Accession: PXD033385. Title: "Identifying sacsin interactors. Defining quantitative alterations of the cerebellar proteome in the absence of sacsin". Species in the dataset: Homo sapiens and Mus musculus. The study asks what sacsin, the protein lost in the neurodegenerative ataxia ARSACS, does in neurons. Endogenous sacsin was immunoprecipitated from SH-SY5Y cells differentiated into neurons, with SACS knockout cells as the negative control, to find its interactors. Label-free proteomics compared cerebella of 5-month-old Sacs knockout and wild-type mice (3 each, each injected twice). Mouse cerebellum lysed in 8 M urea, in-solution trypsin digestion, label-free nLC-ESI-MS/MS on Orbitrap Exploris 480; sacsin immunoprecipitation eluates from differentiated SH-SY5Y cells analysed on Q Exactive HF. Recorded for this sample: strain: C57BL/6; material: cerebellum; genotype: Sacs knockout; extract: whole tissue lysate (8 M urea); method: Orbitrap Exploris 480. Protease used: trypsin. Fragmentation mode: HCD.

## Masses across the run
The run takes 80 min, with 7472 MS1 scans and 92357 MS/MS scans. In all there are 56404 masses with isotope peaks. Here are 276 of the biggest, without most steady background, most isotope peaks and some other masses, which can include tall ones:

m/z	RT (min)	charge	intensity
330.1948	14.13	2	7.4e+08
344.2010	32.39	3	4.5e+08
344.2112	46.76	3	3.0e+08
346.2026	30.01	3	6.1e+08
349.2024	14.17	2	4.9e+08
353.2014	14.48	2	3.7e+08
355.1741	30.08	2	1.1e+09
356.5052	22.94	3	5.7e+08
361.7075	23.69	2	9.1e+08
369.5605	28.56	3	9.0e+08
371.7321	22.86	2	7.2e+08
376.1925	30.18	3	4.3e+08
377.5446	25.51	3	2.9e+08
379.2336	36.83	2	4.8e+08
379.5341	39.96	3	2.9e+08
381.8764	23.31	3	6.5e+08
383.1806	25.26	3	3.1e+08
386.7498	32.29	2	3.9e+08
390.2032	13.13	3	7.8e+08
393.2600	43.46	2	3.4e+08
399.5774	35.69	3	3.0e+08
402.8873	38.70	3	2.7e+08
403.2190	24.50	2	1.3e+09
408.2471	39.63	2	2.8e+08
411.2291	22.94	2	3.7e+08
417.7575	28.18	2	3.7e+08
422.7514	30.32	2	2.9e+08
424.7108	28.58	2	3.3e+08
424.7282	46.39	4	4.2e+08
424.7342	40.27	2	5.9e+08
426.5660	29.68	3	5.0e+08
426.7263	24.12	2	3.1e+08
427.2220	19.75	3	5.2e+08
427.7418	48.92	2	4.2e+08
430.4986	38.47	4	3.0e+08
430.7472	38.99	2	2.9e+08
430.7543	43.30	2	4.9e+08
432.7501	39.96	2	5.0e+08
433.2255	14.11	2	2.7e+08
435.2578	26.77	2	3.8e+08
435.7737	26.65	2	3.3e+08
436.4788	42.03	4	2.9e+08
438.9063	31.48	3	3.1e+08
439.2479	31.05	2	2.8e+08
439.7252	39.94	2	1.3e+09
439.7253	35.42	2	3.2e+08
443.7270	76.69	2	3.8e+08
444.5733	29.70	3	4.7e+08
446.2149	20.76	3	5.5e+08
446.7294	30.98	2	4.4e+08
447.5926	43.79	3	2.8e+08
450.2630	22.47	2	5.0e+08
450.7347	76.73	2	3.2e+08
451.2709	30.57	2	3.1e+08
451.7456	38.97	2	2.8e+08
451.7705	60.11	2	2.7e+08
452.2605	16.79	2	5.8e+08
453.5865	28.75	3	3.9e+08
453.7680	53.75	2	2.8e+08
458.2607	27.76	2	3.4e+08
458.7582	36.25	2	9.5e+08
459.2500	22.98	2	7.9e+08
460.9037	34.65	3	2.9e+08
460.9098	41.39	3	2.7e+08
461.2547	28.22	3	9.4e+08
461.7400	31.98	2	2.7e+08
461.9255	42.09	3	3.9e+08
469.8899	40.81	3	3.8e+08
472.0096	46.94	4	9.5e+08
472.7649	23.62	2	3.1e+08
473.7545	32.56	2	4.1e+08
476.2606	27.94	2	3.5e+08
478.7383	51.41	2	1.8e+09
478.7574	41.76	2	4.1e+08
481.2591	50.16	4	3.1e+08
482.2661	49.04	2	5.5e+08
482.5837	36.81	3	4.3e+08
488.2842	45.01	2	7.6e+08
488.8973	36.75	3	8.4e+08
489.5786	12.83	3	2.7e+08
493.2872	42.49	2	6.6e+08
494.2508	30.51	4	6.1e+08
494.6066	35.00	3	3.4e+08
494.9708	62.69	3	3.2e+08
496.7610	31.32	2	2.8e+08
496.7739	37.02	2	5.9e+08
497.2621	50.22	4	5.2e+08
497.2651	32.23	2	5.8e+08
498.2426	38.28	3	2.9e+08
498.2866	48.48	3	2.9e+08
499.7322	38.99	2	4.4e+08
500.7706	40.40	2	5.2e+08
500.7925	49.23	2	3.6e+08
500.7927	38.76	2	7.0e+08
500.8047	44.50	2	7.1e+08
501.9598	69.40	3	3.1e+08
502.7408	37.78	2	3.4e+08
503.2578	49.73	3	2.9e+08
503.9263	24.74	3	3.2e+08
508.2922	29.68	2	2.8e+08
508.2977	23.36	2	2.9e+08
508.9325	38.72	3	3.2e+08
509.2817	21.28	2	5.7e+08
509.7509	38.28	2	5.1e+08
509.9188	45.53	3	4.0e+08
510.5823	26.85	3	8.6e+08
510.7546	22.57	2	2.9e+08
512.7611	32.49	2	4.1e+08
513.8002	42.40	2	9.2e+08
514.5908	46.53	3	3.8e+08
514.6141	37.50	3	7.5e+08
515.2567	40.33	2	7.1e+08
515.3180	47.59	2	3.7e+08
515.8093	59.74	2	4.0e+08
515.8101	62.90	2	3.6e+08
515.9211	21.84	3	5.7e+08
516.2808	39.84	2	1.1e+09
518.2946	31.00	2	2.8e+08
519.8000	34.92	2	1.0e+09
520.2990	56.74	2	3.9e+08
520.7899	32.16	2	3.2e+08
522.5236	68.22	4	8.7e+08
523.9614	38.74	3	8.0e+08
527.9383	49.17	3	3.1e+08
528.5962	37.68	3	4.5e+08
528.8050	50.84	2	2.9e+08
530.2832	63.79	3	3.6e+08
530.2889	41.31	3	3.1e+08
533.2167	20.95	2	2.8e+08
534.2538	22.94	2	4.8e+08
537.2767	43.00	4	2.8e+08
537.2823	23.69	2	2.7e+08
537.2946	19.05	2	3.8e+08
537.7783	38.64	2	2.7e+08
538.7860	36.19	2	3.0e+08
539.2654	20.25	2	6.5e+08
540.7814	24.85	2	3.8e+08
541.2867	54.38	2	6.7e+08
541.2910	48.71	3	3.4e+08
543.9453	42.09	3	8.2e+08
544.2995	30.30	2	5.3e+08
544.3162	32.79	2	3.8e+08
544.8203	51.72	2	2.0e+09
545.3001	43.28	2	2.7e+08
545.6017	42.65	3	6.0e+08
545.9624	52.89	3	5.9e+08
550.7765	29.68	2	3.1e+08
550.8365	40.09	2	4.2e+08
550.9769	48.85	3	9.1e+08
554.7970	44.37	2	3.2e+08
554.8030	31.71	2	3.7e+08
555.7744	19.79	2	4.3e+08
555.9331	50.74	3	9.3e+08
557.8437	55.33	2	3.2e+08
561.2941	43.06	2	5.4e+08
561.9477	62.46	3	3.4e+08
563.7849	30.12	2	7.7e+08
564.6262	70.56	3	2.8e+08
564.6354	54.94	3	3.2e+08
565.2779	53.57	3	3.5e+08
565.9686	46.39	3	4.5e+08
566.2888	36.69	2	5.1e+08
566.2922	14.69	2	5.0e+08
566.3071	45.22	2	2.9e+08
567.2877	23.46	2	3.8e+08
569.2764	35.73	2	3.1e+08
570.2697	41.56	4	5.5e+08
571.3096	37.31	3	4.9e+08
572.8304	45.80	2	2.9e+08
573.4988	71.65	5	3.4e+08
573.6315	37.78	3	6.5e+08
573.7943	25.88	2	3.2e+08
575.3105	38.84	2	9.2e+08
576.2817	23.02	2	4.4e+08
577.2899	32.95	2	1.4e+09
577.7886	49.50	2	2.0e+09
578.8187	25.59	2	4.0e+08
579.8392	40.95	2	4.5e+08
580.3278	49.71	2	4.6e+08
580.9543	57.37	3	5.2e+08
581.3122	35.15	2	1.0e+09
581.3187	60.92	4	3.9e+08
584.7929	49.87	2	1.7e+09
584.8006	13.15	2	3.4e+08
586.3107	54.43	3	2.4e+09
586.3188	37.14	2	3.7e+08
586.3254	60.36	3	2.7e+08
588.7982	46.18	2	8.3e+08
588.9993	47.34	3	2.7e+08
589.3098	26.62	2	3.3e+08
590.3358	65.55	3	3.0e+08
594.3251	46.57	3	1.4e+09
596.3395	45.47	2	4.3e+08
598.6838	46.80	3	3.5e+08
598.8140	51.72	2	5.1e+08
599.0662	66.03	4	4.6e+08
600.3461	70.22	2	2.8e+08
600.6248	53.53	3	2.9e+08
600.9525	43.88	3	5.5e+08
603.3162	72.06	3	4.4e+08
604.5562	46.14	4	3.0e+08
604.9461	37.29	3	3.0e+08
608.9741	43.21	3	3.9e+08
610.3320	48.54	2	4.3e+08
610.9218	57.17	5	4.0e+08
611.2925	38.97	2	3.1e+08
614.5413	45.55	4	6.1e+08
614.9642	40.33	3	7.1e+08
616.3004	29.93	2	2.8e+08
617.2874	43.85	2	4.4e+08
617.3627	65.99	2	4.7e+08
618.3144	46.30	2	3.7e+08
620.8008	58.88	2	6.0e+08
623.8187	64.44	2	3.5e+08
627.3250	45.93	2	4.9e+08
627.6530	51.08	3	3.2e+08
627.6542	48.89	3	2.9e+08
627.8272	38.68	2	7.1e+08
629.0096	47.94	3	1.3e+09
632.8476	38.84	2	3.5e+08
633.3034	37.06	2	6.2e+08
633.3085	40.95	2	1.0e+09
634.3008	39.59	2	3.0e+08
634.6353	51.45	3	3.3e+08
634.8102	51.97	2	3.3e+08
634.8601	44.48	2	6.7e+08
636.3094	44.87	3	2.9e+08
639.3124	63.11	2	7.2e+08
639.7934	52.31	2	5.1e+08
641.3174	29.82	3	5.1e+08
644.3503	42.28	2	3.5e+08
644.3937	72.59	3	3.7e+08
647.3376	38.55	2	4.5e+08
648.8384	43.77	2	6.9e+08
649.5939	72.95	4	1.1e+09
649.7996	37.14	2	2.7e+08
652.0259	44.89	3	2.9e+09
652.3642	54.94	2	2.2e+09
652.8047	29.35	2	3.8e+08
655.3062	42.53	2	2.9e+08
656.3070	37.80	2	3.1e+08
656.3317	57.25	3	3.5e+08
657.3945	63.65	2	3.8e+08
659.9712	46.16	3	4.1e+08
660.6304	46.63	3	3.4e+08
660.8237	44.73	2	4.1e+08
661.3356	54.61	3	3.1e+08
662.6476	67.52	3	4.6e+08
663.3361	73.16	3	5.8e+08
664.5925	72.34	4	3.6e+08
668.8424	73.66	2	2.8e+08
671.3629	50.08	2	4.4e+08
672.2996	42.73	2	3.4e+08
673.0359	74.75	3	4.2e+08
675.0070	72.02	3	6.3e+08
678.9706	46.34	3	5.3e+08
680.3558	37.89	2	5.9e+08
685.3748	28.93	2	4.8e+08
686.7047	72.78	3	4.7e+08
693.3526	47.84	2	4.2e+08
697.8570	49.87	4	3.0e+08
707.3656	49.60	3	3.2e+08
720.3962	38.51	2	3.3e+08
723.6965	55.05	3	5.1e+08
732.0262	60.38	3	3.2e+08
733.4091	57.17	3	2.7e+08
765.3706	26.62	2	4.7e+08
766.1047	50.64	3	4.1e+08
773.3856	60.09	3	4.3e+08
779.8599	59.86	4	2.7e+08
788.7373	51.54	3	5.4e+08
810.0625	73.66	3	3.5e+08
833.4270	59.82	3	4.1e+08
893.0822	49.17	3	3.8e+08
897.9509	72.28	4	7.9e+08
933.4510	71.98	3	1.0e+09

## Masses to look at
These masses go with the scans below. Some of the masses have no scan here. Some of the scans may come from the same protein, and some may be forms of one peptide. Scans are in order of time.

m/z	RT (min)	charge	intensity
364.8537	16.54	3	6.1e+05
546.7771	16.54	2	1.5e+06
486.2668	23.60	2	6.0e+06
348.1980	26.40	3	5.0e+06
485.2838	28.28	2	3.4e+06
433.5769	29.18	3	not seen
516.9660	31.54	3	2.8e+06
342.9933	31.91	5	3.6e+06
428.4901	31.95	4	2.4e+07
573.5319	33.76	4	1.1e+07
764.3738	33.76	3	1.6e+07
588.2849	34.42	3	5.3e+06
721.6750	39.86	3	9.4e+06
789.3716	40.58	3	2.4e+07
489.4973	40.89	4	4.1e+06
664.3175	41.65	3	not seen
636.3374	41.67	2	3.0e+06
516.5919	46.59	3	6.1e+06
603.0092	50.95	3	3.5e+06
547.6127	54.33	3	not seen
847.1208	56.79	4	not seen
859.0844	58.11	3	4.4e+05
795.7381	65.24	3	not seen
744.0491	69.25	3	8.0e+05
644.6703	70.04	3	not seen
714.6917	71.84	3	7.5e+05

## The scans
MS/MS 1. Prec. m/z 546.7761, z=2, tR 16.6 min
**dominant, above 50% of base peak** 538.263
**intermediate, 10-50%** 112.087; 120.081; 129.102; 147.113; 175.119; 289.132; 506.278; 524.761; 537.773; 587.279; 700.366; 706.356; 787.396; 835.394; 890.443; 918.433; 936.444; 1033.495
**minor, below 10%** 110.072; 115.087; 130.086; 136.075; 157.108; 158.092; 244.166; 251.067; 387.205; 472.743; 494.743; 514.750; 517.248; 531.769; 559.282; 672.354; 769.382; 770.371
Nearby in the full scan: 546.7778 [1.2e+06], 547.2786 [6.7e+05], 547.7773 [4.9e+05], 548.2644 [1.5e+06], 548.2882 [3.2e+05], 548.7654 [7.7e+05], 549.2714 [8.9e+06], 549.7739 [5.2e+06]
Peaks accounted for: 112.087: immonium R-NH3; 157.108: y1-H2O+; 158.092: y1-NH3+; 175.119: y1+; 289.132: y2-NH3+; 387.205: b3+; 506.278: y4+; 537.773: p-H2O++; 538.263: p-NH3++; 559.282: a5+; 587.279: b5+; 700.366: b6+; 706.356: y6+; 769.382: b7-H2O+; 770.371: b7-NH3+; 787.396: b7+; 835.394: y7+; 890.443: a8+; 918.433: b8+; 936.444: y8+
Rank 1: RTEAELSMR 0.99

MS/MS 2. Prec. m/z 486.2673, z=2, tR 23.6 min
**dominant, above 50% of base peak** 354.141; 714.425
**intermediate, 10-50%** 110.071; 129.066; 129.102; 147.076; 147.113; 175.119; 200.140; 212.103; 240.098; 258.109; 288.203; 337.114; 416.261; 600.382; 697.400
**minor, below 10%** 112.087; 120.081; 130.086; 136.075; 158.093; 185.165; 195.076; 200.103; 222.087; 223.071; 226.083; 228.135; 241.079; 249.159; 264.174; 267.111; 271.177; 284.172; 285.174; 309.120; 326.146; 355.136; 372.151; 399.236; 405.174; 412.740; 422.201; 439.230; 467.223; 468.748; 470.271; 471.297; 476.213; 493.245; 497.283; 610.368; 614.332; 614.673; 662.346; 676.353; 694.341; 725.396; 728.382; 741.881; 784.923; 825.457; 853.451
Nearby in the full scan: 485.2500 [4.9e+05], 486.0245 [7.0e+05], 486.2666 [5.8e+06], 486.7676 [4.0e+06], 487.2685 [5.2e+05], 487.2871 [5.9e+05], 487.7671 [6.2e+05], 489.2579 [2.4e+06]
Peaks accounted for: 112.087: immonium R-NH3; 158.093: y1-NH3+; 175.119: y1+; 200.103: internal-AQ; 200.140: internal-NL-CO; 228.135: internal-NL; 240.098: b2-H2O+; 241.079: b2-NH3+; 258.109: b2+; 271.177: y2-NH3+; 288.203: y2+; 354.141: b3-H2O+; 372.151: b3+; 399.236: y3-NH3+; 416.261: y3+; 467.223: b4-H2O+; 470.271: y4-NH3+; 600.382: y5+; 697.400: y6-NH3+; 714.425: y6+; 825.457: y7-NH3+
Rank 1: EQNLAQLR 0.85

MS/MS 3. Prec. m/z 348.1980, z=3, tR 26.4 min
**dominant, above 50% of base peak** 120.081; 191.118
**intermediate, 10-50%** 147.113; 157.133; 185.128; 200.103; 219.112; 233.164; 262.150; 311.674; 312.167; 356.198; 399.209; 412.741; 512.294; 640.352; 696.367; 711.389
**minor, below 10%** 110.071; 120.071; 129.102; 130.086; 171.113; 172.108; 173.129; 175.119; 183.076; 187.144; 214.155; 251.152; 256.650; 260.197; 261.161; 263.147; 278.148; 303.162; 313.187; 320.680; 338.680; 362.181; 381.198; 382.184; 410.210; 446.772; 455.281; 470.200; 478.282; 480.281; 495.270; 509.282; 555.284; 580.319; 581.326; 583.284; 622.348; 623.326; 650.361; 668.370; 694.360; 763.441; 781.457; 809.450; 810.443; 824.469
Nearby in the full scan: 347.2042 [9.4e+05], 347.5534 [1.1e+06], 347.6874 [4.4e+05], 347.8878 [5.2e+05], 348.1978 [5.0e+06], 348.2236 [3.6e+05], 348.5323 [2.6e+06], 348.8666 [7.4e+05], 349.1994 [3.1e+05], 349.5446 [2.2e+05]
Peaks accounted for: 110.071: immonium H; 120.081: immonium F; 157.133: internal-LA-CO; 172.108: internal-AQ-CO; 175.119: y1+; 185.128: internal-LA; 191.118: a2+; 200.103: internal-AQ; 219.112: b2+; 233.164: internal-FL-CO; 251.152: internal-IH; 256.650: y4++; 261.161: internal-FL; 262.150: y2+; 311.674: y5-H2O++; 312.167: y5-NH3++; 313.187: internal-LAQ; 320.680: y5++; 356.198: y6++; 381.198: y3-H2O+; 382.184: y3-NH3+; 399.209: y3+; 412.741: y7++; 495.270: y4-NH3+; 512.294: y4+; 623.326: y5-NH3+; 640.352: y5+; 694.360: y6-NH3+; 711.389: y6+; 824.469: y7+
Rank 1: AFLAQIHSR 0.99

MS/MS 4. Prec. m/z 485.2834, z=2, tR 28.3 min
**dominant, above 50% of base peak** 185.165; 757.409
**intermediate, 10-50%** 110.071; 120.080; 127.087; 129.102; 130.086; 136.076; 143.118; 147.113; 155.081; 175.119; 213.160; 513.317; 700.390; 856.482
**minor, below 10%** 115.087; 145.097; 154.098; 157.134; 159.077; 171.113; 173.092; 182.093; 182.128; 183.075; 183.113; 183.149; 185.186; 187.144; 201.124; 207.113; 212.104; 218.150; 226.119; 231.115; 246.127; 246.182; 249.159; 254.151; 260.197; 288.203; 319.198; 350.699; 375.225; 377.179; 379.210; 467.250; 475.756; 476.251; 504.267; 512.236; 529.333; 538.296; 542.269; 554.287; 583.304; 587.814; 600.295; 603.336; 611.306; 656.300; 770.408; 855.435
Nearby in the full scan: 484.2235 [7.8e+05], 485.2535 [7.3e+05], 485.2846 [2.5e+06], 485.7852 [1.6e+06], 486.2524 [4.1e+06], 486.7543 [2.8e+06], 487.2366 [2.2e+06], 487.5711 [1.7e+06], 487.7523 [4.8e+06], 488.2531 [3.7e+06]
Peaks accounted for: 127.087: internal-GP-CO; 129.102: y1-H2O+; 130.086: y1-NH3+; 147.113: y1+; 155.081: internal-GP; 185.165: a2+; 213.160: b2+; 246.182: y2+; 254.151: internal-VGP; 350.699: y6++; 375.225: y3+; 379.210: y7++; 504.267: y4+; 554.287: internal-PVEEV; 603.336: y5+; 700.390: y6+; 757.409: y7+; 856.482: y8+
Rank 1: LVGPVEEVK 0.99

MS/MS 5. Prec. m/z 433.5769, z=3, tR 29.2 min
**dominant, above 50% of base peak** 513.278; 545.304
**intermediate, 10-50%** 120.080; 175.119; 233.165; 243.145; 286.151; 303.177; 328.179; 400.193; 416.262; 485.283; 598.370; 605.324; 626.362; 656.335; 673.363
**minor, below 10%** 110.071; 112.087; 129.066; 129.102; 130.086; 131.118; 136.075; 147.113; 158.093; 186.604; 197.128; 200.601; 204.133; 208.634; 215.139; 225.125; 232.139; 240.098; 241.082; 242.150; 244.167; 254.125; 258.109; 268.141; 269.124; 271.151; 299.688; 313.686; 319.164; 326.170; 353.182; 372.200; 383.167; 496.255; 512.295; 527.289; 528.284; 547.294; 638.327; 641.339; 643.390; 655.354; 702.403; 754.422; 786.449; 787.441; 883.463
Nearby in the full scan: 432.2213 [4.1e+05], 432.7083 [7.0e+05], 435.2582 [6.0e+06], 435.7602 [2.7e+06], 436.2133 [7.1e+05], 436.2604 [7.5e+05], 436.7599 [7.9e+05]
Peaks accounted for: 112.087: immonium R-NH3; 158.093: y1-NH3+; 175.119: y1+; 200.601: b3++; 208.634: y3++; 240.098: internal-QE-H2O; 242.150: internal-LQ; 254.125: b2-NH3+; 258.109: internal-QE; 271.151: b2+; 286.151: y2-NH3+; 303.177: y2+; 313.686: b5++; 328.179: y5-H2O++; 372.200: a3+; 383.167: b3-NH3+; 400.193: b3+; 416.262: y3+; 485.283: a4+; 496.255: b4-NH3+; 513.278: b4+; 527.289: y4-H2O+; 545.304: y4+; 598.370: a5+; 626.362: b5+; 655.354: y5-H2O+; 656.335: y5-NH3+; 673.363: y5+; 754.422: b6+; 786.449: y6+; 883.463: b7+
Rank 1: NREILQEIQR 0.99

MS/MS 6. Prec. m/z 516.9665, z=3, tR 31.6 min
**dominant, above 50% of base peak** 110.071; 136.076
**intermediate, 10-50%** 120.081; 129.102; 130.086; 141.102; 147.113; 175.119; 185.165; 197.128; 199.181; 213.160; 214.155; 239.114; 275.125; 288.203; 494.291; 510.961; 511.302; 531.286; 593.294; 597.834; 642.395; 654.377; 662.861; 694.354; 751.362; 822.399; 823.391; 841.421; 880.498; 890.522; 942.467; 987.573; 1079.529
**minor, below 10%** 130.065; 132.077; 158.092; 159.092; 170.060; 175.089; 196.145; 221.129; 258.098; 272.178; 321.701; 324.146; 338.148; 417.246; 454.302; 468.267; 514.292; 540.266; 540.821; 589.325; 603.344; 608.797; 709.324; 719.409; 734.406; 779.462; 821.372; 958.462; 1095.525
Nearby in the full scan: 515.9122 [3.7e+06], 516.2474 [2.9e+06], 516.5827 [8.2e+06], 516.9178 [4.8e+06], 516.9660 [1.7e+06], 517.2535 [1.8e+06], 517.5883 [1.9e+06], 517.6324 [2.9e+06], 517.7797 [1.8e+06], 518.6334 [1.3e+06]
Peaks accounted for: 110.071: immonium H; 129.102: y1-H2O+; 130.086: y1-NH3+; 147.113: y1+; 214.155: a2+; 321.701: y5++; 510.961: p-H2O+++; 540.821: y9++; 589.325: y10-NH3++; 597.834: y10++; 642.395: y5+; 654.377: y11++; 779.462: y6+; 880.498: y7+
Rank 1: QLLNSITHPEIRK 0.99

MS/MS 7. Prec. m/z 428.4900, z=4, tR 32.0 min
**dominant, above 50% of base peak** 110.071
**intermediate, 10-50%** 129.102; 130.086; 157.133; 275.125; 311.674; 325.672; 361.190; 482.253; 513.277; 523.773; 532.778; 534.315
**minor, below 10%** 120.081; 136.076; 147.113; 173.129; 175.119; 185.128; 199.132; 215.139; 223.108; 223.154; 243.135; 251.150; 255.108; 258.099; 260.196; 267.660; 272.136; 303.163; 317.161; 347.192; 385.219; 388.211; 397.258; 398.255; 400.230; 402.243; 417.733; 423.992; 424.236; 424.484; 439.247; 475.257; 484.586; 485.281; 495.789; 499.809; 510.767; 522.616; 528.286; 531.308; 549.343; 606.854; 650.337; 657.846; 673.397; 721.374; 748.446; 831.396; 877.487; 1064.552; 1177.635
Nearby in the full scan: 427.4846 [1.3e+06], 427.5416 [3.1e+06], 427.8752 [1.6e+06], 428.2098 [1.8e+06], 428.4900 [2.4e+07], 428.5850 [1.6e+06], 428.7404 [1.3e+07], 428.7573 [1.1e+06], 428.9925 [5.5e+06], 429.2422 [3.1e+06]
Peaks accounted for: 110.071: immonium H; 129.102: y1-H2O+; 130.086: y1-NH3+; 147.113: y1+; 157.133: internal-AL-CO; 185.128: internal-AL; 199.132: y3++; 215.139: internal-TI; 223.154: internal-IH-CO; 243.135: internal-LE; 251.150: internal-IH; 255.108: b2-NH3+; 260.196: y2+; 267.660: y4++; 272.136: b2+; 275.125: internal-HH; 317.161: b5-NH3++; 325.672: b5++; 361.190: b6++; 385.219: b3+; 388.211: internal-IHH; 397.258: y3+; 400.230: y10+++; 417.733: b7++; 423.992: p-H2O++++; 424.236: p-NH3++++; 424.484: p-NH3++++ M+1; 439.247: y7++; 482.253: b8++; 484.586: b12+++; 485.281: a4+; 495.789: y8++; 513.277: b4+; 523.773: b9-H2O++; 531.308: y9++; 532.778: b9++; 534.315: y4+; 650.337: b5+; 657.846: b11++; 721.374: b6+; 748.446: y6+; 877.487: y7+; 1064.552: b9+; 1177.635: b10+
Rank 1: DRIQHALETIHHLK 0.99

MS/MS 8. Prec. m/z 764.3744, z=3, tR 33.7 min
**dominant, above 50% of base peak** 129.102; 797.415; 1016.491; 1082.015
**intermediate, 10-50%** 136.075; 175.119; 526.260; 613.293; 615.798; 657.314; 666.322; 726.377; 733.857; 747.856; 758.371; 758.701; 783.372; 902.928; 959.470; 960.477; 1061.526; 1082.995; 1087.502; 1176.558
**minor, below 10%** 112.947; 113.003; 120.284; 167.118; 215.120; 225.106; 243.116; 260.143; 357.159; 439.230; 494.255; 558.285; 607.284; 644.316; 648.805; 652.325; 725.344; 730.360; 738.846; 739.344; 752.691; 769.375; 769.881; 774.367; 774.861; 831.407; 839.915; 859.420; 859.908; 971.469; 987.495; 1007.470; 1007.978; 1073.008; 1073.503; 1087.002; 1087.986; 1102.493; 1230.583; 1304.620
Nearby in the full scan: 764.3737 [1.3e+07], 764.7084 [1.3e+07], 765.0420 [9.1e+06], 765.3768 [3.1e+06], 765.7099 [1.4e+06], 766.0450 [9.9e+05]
Peaks accounted for: 136.075: immonium Y; 175.119: y1+; 243.116: b2-NH3+; 260.143: b2+; 357.159: b3-NH3+; 439.230: y3+; 494.255: b8++; 526.260: y4+; 558.285: b9++; 607.284: b10-NH3++; 613.293: y5+; 615.798: b10++; 657.314: b11-H2O++; 666.322: b11++; 726.377: y6+; 738.846: b12-H2O++; 739.344: b12-NH3++; 747.856: b12++; 758.371: p-H2O+++; 758.701: p-NH3+++; 774.367: b13-H2O++; 774.861: b13-NH3++; 783.372: b13++; 797.415: y7+; 831.407: b14-NH3++; 839.915: b14++; 902.928: y15++; 959.470: y16++; 960.477: y8+; 987.495: b8+; 1007.978: y17-NH3++; 1016.491: y17++; 1061.526: y9+; 1073.008: y18-H2O++; 1073.503: y18-NH3++; 1082.015: y18++; 1176.558: y10+; 1230.583: b10+; 1304.620: y11+
Rank 1: KMNISRQEQDTYALSSYTR 0.99

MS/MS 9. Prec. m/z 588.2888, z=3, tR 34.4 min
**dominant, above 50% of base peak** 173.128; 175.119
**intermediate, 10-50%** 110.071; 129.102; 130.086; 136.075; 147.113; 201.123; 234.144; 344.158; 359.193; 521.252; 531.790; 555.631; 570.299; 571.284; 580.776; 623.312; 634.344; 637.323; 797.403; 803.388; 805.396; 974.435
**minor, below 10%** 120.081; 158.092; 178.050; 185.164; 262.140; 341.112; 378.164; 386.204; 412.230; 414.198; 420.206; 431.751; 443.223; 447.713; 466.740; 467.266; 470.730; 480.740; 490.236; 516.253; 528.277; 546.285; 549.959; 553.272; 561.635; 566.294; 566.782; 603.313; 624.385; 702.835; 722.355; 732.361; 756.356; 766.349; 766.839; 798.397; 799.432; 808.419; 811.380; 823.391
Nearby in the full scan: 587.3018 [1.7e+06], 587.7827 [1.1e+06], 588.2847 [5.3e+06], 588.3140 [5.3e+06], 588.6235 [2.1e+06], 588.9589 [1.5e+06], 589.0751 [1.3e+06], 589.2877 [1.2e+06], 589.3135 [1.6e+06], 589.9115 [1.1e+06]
Peaks accounted for: 110.071: immonium H; 129.102: y1-H2O+; 130.086: y1-NH3+; 147.113: y1+; 262.140: y2+; 359.193: y3+; 412.230: b4-H3PO4+; 431.751: b8-H3PO4++; 467.266: b9-H3PO4++; 470.730: y8++; 480.740: b8++; 490.236: y4+; 516.253: b9++; 521.252: y9++; 531.790: b10-H3PO4++; 555.631: p-H3PO4+++; 580.776: b10++; 603.313: y5+; 624.385: b6-H3PO4+; 637.323: b11++; 702.835: b12++; 722.355: b6+; 732.361: y6+; 803.388: y7+; 805.396: b7-H2O+; 823.391: b7+
Rank 1: RSS(+79.97)VLVTHAELMPDK 0.50 or RS(+79.97)SVLVTHAELMPDK 0.40
Positional isomers that this scan does not fully resolve.

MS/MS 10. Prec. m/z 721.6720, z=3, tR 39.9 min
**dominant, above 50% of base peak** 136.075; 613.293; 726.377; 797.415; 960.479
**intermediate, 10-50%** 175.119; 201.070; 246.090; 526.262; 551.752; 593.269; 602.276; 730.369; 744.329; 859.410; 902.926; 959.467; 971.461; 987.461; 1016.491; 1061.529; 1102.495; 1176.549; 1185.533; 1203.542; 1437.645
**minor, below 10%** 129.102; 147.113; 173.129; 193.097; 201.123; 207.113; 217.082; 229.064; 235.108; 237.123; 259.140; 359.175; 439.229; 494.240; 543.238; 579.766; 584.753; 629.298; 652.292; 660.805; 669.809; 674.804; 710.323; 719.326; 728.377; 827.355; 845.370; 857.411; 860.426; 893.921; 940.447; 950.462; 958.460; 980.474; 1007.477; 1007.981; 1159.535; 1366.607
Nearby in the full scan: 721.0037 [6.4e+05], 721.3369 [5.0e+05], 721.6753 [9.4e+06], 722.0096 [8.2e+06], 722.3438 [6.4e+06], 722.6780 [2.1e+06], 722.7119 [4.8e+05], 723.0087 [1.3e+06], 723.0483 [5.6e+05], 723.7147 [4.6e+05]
Against scan 8, this peptide measures about 128.11 Da lighter. Shared peaks include that scan's y6+, y7+, y8+, y9+, y10+, y15++, y16++ and y17++. Shifted by that mass, divided by the ion's charge: that scan's b9++ to 494.240 (b8++ here), b10+ to 1102.495 (b9+ here), b10++ to 551.752 (b9++ here), b11++ to 602.276 (b10++ here), b13++ to 719.326 (b12++ here).
Peaks accounted for: 136.075: immonium Y; 173.129: internal-IS-CO; 175.119: y1+; 201.123: internal-IS; 207.113: internal-YA-CO; 217.082: internal-DT; 229.064: b2-NH3+; 235.108: internal-YA; 246.090: b2+; 259.140: y2-NH3+; 359.175: b3+; 439.229: y3+; 494.240: b8++; 526.262: y4+; 543.238: b9-NH3++; 551.752: b9++; 593.269: b10-H2O++; 602.276: b10++; 613.293: y5+; 674.804: b11-H2O++; 710.323: b12-H2O++; 719.326: b12++; 726.377: y6+; 730.369: b6+; 797.415: y7+; 859.410: b7+; 893.921: y15-H2O++; 902.926: y15++; 950.462: y16-H2O++; 959.467: y16++; 960.479: y8+; 987.461: b8+; 1007.477: y17-H2O++; 1007.981: y17-NH3++; 1016.491: y17++; 1061.529: y9+; 1102.495: b9+; 1159.535: y10-NH3+; 1176.549: y10+; 1185.533: b10-H2O+; 1203.542: b10+; 1366.607: b11+; 1437.645: b12+
Rank 1: MNISRQEQDTYALSSYTR 0.99

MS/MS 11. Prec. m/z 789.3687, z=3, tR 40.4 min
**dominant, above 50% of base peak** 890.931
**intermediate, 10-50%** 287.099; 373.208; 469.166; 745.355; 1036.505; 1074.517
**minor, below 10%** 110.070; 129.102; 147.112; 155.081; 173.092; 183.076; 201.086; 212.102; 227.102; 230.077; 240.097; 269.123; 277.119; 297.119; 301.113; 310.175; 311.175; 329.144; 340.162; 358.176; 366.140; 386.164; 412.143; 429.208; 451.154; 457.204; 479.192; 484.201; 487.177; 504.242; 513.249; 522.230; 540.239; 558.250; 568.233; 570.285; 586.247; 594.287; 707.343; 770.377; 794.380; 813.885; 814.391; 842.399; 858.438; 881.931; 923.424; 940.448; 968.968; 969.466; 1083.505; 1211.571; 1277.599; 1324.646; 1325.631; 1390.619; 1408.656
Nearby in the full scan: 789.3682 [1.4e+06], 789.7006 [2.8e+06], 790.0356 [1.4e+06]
Peaks accounted for: 110.070: immonium H; 129.102: y1-H2O+; 147.112: y1+; 155.081: internal-PG; 173.092: a2+; 183.076: b2-H2O+; 201.086: b2+; 227.102: internal-PE; 230.077: internal-GGN(+0.98); 240.097: b3-H2O+; 287.099: internal-GGN(+0.98)G; 297.119: b4-H2O+; 301.113: internal-AGGN(+0.98); 329.144: internal-GN(+0.98)GV; 373.208: y3+; 412.143: b5-H2O+; 457.204: internal-PGSSQ; 469.166: b6-H2O+; 487.177: b6+; 504.242: y4+; 558.250: a7+; 568.233: b7-H2O+; 570.285: internal-PGSSQL; 586.247: b7+; 745.355: y7+; 770.377: y14++; 813.885: y15++; 814.391: y15++ M+1; 842.399: y16++; 858.438: y8+; 881.931: y17-H2O++; 890.931: y17++; 923.424: b20-NH3++; 940.448: y18++; 968.968: y19++; 969.466: y9-H2O+; 1074.517: y10+; 1083.505: y22++; 1211.571: y11+; 1324.646: y12+
Rank 1: EAGGN(+0.98)GVPGSSQLHSELPGSMPEK 0.98

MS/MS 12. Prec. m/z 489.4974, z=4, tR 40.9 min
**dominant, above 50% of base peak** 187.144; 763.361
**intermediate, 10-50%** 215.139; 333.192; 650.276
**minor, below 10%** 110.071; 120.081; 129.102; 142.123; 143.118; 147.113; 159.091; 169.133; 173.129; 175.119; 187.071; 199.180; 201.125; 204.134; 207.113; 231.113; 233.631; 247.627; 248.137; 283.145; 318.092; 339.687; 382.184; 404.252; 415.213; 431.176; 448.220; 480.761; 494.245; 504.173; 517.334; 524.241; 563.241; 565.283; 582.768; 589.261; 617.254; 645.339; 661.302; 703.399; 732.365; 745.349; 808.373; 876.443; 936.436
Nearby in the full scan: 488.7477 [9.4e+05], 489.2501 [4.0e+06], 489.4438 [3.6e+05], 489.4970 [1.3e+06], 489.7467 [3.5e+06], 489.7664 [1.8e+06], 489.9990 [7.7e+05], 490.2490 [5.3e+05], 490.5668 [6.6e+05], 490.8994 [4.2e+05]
Peaks accounted for: 110.071: immonium H; 120.081: immonium F; 175.119: y1+; 247.627: b4++; 283.145: b5++; 339.687: b6++; 494.245: b4+; 524.241: y4+; 565.283: b5+; 582.768: y9++; 661.302: y5+; 808.373: y6+; 936.436: y7+
Rank 1: REAHAILPMQFHSFDR 0.90
Probable second peptide in the scan: TILSDDWK (2+, m/z 489.25): 147.113: y1+; 215.139: b2+; 333.192: y2+; 448.220: y3+; 563.241: y4+; 650.276: y5+; 763.361: y6+; 876.443: y7+

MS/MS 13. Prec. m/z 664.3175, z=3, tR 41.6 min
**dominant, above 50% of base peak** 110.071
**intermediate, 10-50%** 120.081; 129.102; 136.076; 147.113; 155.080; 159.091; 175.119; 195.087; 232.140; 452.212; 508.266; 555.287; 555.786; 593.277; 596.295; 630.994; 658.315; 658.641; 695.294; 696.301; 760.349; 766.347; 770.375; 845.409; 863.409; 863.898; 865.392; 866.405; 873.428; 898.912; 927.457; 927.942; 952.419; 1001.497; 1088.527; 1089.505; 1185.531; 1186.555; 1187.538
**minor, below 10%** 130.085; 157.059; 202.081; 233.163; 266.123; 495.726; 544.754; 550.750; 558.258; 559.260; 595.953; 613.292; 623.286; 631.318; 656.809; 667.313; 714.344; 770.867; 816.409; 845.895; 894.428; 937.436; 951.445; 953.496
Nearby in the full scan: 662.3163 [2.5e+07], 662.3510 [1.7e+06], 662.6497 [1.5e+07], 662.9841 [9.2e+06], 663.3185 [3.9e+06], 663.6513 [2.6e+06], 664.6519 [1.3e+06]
Peaks accounted for: 110.071: immonium H; 120.081: immonium F; 159.091: immonium W; 175.119: y1+; 195.087: b2+; 266.123: b3+; 452.212: b4+; 495.726: b10++; 508.266: y3+; 550.750: b11-H2O++; 613.292: y9++; 623.286: y4+; 656.809: y10++; 658.315: p-H2O+++; 658.641: p-NH3+++; 760.349: y5+; 770.375: y13++; 863.409: y14++; 873.428: y6+; 927.457: y16++; 1001.497: y7+; 1088.527: y8+
Rank 1: HGAWGAVSHSQLHDFWR 0.99

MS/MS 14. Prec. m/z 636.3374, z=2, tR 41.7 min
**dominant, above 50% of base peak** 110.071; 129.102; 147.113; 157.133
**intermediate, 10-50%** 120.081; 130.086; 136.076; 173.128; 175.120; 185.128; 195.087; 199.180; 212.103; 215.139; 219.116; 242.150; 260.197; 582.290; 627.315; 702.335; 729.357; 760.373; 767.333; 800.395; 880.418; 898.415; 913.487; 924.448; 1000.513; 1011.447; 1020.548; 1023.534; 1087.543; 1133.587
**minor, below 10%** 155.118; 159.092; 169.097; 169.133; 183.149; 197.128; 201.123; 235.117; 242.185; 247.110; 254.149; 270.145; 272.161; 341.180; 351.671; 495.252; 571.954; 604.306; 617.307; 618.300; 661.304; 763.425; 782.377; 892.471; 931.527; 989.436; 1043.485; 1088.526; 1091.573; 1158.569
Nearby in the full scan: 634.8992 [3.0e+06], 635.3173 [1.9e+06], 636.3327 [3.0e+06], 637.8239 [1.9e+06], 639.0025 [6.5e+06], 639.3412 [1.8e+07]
Peaks accounted for: 120.081: immonium F; 129.102: y1-H2O+; 130.086: y1-NH3+; 136.076: immonium Y; 147.113: y1+; 157.133: a2+; 185.128: b2+; 201.123: y2-NH3+; 254.149: b3-H2O+; 272.161: b3+; 341.180: b4-H2O+; 495.252: y4+; 582.290: y5+; 729.357: y6+; 782.377: y7-H2O+; 800.395: y7+; 913.487: y8+; 1000.513: y9+; 1087.543: y10+; 1158.569: y11+
Rank 1: LASSIAFSYNAK 0.99

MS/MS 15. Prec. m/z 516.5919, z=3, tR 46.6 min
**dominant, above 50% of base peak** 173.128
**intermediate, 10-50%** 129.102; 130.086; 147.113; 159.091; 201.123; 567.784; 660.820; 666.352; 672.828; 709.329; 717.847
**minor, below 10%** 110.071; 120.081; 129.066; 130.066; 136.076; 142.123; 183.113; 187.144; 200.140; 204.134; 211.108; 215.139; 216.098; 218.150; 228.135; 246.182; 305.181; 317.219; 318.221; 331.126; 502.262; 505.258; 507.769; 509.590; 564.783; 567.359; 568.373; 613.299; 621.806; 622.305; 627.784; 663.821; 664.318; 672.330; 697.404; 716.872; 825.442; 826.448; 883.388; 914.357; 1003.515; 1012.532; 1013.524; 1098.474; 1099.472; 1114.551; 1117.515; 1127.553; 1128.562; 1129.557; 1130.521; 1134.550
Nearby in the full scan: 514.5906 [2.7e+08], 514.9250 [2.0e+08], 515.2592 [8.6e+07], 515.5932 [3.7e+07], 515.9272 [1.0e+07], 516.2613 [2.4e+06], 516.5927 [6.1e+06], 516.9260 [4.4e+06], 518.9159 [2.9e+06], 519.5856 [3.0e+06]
Peaks accounted for: 129.102: y1-H2O+; 130.086: y1-NH3+; 147.113: y1+; 159.091: immonium W; 200.140: a2+; 204.134: y2+; 211.108: b2-NH3+; 228.135: b2+; 305.181: y3+; 502.262: y9++; 505.258: y5+; 567.784: y10++; 613.299: b10-H2O++; 622.305: b10++; 660.820: y11++; 663.821: b11-H2O++; 664.318: b11-NH3++; 672.828: b11++; 709.329: y12-NH3++; 717.847: y12++; 1003.515: y9+; 1114.551: b9+; 1117.515: y10-NH3+; 1134.550: y10+
Rank 1: LNWMNLRDAETGK 0.99

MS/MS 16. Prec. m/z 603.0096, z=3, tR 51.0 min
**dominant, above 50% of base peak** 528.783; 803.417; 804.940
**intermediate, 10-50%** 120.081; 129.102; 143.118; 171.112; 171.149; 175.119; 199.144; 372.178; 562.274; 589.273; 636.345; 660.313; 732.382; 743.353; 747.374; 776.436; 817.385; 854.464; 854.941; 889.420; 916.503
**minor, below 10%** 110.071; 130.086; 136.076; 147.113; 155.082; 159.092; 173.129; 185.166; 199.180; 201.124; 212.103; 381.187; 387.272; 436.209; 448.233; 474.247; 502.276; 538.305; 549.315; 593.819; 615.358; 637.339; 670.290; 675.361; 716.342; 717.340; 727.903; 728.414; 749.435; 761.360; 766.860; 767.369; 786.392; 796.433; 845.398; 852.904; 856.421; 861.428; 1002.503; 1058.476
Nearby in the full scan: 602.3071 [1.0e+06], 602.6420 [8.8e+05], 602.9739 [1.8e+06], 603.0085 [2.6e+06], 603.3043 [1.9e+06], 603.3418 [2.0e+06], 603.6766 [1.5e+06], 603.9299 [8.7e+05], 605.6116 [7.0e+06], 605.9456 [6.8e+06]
Peaks accounted for: 171.149: a2+; 175.119: y1+; 199.144: b2+; 212.103: internal-GPG; 502.276: y4+; 615.358: y5+; 727.903: y13++; 776.436: y14++; 796.433: y15-NH3++; 804.940: y15++; 854.464: y16++
Rank 1: VVGPGLGRDDLLLNNVR 0.85

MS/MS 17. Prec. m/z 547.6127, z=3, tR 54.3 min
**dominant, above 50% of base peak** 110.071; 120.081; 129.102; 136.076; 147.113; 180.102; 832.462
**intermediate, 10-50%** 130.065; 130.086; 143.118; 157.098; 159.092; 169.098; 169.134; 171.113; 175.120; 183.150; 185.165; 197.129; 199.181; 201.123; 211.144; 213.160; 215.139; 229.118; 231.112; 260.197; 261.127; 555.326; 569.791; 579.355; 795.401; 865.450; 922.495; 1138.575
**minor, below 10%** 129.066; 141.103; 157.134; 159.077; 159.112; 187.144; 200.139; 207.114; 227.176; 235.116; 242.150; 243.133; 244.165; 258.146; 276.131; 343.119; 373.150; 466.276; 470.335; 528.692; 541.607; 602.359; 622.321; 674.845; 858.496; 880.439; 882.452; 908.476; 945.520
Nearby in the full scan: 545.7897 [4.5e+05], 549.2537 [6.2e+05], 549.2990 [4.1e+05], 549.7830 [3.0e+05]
Peaks accounted for: 120.081: immonium F; 129.102: y1-H2O+; 130.086: y1-NH3+; 136.076: immonium Y; 147.113: y1+; 276.131: b2+; 373.150: b3-NH3+; 466.276: y3+; 541.607: p-H2O+++; 569.791: y9++; 579.355: y4+; 674.845: y11-NH3++; 922.495: y7+; 1138.575: y9+
Rank 1: QFNLTDDDLLRYK 0.99

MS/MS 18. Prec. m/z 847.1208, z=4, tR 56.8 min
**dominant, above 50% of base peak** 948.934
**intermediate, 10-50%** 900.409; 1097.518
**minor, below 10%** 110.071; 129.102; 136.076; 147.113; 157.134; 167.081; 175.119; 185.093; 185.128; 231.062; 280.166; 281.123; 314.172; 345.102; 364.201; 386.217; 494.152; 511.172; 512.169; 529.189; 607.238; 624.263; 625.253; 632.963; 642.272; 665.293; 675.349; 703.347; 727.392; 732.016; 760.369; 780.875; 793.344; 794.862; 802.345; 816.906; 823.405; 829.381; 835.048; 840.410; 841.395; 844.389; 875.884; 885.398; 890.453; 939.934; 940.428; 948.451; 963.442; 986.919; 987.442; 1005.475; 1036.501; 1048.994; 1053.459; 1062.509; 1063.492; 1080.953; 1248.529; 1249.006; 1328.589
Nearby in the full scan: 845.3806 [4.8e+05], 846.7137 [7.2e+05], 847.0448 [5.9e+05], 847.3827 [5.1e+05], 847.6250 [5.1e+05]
Peaks accounted for: 136.076: immonium Y; 175.119: y1+; 364.201: y6++; 386.217: y3+; 675.349: b5-H2O+; 727.392: y6+; 793.344: y14++; 794.862: b12++; 890.453: y7+; 986.919: b16++; 1005.475: y8+; 1036.501: b8+; 1062.509: y9+; 1080.953: b18++; 1248.529: b21++; 1328.589: b10+
Rank 1: KYNMRVEDYEPYPDDGMGYGDYPMLPNR 0.90

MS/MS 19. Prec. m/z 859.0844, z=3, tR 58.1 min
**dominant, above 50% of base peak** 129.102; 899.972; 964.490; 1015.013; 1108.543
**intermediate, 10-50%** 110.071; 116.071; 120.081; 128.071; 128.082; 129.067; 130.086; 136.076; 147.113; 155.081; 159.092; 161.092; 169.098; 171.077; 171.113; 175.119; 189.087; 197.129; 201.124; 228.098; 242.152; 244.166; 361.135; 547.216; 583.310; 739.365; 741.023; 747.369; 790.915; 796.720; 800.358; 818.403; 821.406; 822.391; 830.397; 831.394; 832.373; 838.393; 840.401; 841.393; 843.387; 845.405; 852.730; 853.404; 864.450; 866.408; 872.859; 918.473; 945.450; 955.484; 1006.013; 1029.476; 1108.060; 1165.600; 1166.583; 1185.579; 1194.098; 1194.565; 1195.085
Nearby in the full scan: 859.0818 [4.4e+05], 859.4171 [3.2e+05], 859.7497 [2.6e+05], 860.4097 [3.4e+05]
Peaks accounted for: 116.071: y2-NH3++; 120.081: immonium F; 129.102: y1-H2O+; 130.086: y1-NH3+; 136.076: immonium Y; 147.113: y1+; 159.092: y3-H2O++; 161.092: a2+; 171.077: b2-H2O+; 189.087: b2+; 197.129: internal-PV; 201.124: internal-LS; 228.098: b3-H2O+; 361.135: b4+; 547.216: b5+; 583.310: y10++; 790.915: y14++; 853.404: p-NH3+++; 864.450: y15++; 899.972: y16++; 955.484: y17-H2O++; 964.490: y17++; 1006.013: y18-H2O++; 1015.013: y18++; 1108.060: y19++; 1185.579: y21-NH3++
Rank 1: STGDWTEAFTEGKPVRDYLSSTK 0.90

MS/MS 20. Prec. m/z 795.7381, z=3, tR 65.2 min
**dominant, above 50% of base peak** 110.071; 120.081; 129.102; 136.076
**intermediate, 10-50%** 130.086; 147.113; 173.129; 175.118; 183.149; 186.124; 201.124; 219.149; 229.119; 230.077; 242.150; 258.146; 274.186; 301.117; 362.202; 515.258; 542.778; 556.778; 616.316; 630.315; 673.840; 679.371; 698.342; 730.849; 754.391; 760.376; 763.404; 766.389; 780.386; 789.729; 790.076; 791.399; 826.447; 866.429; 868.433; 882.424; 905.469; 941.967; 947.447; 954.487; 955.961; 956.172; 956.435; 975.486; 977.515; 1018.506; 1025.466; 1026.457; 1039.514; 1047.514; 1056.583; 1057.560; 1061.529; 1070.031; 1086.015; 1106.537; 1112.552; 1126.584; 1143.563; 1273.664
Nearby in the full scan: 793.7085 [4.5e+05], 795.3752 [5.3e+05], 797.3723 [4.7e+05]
Peaks accounted for: 110.071: immonium H; 120.081: immonium F; 129.102: y1-H2O+; 130.086: y1-NH3+; 147.113: y1+; 173.129: internal-LS-CO; 201.124: internal-LS; 219.149: a2+; 258.146: y2-NH3+; 362.202: y3+; 556.778: b9++; 630.315: b10++; 673.840: b11++; 679.371: y6+; 730.849: b12++; 780.386: b13++; 789.729: p-H2O+++; 790.076: p-NH3+++; 826.447: y7+; 882.424: b15++; 905.469: y15++; 947.447: b16-NH3++; 955.961: b16++; 975.486: b8+; 1047.514: b18-NH3++; 1061.529: y18-NH3++; 1070.031: y18++; 1112.552: b9+; 1126.584: y10+; 1143.563: y19++; 1273.664: y11+
Rank 1: VFSEIRNEHFSNVFGFLSQK 0.99

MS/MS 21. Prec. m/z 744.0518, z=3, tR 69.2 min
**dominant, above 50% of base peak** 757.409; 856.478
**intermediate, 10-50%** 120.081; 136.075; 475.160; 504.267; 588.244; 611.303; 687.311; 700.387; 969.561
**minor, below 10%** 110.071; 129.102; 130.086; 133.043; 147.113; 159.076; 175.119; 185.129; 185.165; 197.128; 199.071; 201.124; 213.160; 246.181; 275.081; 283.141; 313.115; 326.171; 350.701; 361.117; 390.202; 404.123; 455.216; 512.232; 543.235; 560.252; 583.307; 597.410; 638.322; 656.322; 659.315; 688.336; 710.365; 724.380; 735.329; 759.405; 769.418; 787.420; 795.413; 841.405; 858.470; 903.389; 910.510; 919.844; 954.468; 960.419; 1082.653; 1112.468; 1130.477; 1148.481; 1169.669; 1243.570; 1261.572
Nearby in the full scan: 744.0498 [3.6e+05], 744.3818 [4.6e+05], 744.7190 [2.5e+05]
Against scan 4, this peptide measures about 1260.58 Da heavier. Shared peaks include that scan's y1+, y2+, y4+, y6+, y6++, y7+ and y8+.
Peaks accounted for: 129.102: y1-H2O+; 130.086: y1-NH3+; 133.043: immonium C(cam); 147.113: y1+; 159.076: internal-TG; 185.129: internal-AI; 185.165: internal-IV-CO; 197.128: internal-PV; 201.124: internal-SL; 213.160: internal-IV; 246.181: y2+; 275.081: b3+; 326.171: internal-PVE; 350.701: y6++; 361.117: internal-C(+57.02)EA; 404.123: b4+; 455.216: internal-PVEE; 475.160: b5+; 504.267: y4+; 560.252: a6+; 588.244: b6+; 659.315: a7+; 687.311: b7+; 700.387: y6+; 757.409: y7+; 856.478: y8+; 903.389: b9+; 969.561: y9+; 1082.653: y10+; 1130.477: b12-H2O+; 1148.481: b12+; 1169.669: y11+; 1243.570: b13-H2O+; 1261.572: b13+
Rank 1: GGC(+57.02)EAIVDTGTSLLVGPVEEVK 0.90

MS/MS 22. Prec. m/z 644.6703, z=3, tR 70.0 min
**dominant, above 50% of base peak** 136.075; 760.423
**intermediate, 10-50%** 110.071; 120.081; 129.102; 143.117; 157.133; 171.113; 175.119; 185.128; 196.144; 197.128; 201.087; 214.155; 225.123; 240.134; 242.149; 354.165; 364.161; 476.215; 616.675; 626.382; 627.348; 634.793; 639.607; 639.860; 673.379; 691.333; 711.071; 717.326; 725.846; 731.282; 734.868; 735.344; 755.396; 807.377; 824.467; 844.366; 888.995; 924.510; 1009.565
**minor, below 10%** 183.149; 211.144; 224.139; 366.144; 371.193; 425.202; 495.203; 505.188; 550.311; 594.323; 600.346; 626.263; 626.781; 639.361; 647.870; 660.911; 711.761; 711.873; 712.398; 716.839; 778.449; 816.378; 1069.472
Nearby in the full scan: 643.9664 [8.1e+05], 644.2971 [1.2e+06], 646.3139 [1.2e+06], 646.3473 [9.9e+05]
Peaks accounted for: 129.102: y1-H2O+; 136.075: immonium Y; 157.133: a2+; 185.128: b2+; 214.155: a3+; 224.139: b3-H2O+; 242.149: b3+; 476.215: y4+; 1069.472: y9+
Rank 1: AIGAVPLIQGEYMIPCEK 0.40

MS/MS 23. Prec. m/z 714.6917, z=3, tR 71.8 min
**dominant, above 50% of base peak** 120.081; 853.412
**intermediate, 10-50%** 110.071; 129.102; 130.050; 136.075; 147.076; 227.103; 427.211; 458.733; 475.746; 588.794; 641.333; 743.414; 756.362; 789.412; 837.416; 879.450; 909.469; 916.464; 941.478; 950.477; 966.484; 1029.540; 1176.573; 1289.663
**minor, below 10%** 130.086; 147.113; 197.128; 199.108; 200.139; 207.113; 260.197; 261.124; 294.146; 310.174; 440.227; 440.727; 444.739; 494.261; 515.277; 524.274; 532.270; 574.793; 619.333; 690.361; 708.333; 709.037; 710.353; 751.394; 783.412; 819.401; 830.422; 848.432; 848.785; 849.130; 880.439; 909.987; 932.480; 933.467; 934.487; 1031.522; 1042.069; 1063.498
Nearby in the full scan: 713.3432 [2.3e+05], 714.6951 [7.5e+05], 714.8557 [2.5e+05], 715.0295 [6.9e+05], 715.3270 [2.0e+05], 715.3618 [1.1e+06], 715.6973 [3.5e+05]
Peaks accounted for: 110.071: immonium H; 120.081: immonium F; 129.102: y1-H2O+; 130.086: y1-NH3+; 147.113: y1+; 199.108: internal-PE-CO; 227.103: internal-PE; 260.197: y2+; 261.124: b2+; 427.211: y7++; 440.227: b7++; 475.746: b8++; 494.261: y4+; 524.274: b9++; 588.794: b10++; 619.333: internal-PHRLD; 641.333: y5+; 756.362: y6+; 789.412: y7-CH4SO+; 853.412: y7+; 879.450: b7+; 932.480: b8-H2O+; 933.467: b8-NH3+; 941.478: y16++; 950.477: b8+; 1176.573: b10+; 1289.663: b11+
Rank 1: (+42.01)-AFPHRLDAPELPDFSM(+15.99)LK 0.99

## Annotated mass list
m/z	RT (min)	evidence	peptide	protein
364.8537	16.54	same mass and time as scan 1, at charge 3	RTEAELSMR	a variant or close relative of Srcin1
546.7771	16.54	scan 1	RTEAELSMR	a variant or close relative of Srcin1
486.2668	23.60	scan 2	EQNLAQLR	Acsf2
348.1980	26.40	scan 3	AFLAQIHSR	Dtna
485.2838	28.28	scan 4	LVGPVEEVK	Ctsd
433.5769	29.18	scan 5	NREILQEIQR	Dtna (or a close relative)
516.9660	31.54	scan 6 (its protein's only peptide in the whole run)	QLLNSITHPEIRK	Dcakd (rests on one peptide)
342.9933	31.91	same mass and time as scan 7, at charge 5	DRIQHALETIHHLK	Dmxl2
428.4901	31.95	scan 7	DRIQHALETIHHLK	Dmxl2
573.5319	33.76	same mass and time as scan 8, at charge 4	KMNISRQEQDTYALSSYTR	Acat1
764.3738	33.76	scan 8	KMNISRQEQDTYALSSYTR	Acat1
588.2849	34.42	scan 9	RSS(+79.97)VLVTHAELMPDK (site uncertain)	Dmxl2
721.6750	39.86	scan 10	MNISRQEQDTYALSSYTR	Acat1
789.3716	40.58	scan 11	EAGGN(+0.98)GVPGSSQLHSELPGSMPEK	Rtn3
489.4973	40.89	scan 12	REAHAILPMQFHSFDR	Nbea
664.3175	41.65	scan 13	HGAWGAVSHSQLHDFWR	Nbea
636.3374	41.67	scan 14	LASSIAFSYNAK	Nbea
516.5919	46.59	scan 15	LNWMNLRDAETGK	Pde6d
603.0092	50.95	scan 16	VVGPGLGRDDLLLNNVR	Naxd
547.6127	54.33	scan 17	QFNLTDDDLLRYK	Gbe1
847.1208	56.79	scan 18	KYNMRVEDYEPYPDDGMGYGDYPMLPNR	Ndufb8
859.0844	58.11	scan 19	STGDWTEAFTEGKPVRDYLSSTK	Rtn3
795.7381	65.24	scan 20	VFSEIRNEHFSNVFGFLSQK	Vps33b
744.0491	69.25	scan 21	GGC(+57.02)EAIVDTGTSLLVGPVEEVK	Ctsd
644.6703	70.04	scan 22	AIGAVPLIQGEYMIPCEK (only a guess)	Ctsd, if the peptide is right
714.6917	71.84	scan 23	(+42.01)-AFPHRLDAPELPDFSM(+15.99)LK	Vps33b

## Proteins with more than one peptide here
- Scans 3 and 5: 2 peptides of Dystrobrevin alpha (Dtna, Q9D2N4). These scans cover residues 480-489 and 672-680 of its 746 residues. 1 of the peptides could also come from a close relative.
- Scans 4 and 21: 2 peptides of Cathepsin D (Ctsd, P18242). These scans cover residues 286-307 of its 410 residues. Scan 22 may belong here too.
- Scans 7 and 9: 2 peptides of DmX-like protein 2 (Dmxl2, Q8BPN8). These scans cover residues 303-316 and 324-338 of its 3032 residues.
- Scans 8 and 10: 2 peptides of Acetyl-CoA acetyltransferase, mitochondrial (Acat1, Q8QZT1). These scans cover residues 200-218 of its 424 residues.
- Scans 11 and 19: 2 peptides of Reticulon-3 (Rtn3, Q9ES97). These scans cover residues 387-433 of its 964 residues.
- Scans 12, 13 and 14: 3 peptides of Neurobeachin (Nbea, Q9EPN1). These scans cover residues 429-440, 1764-1779 and 2041-2057 of its 2936 residues.
- Scans 20 and 23: 2 peptides of Vacuolar protein sorting-associated protein 33B (Vps33b, P59016). These scans cover residues 2-19 and 285-304 of its 617 residues.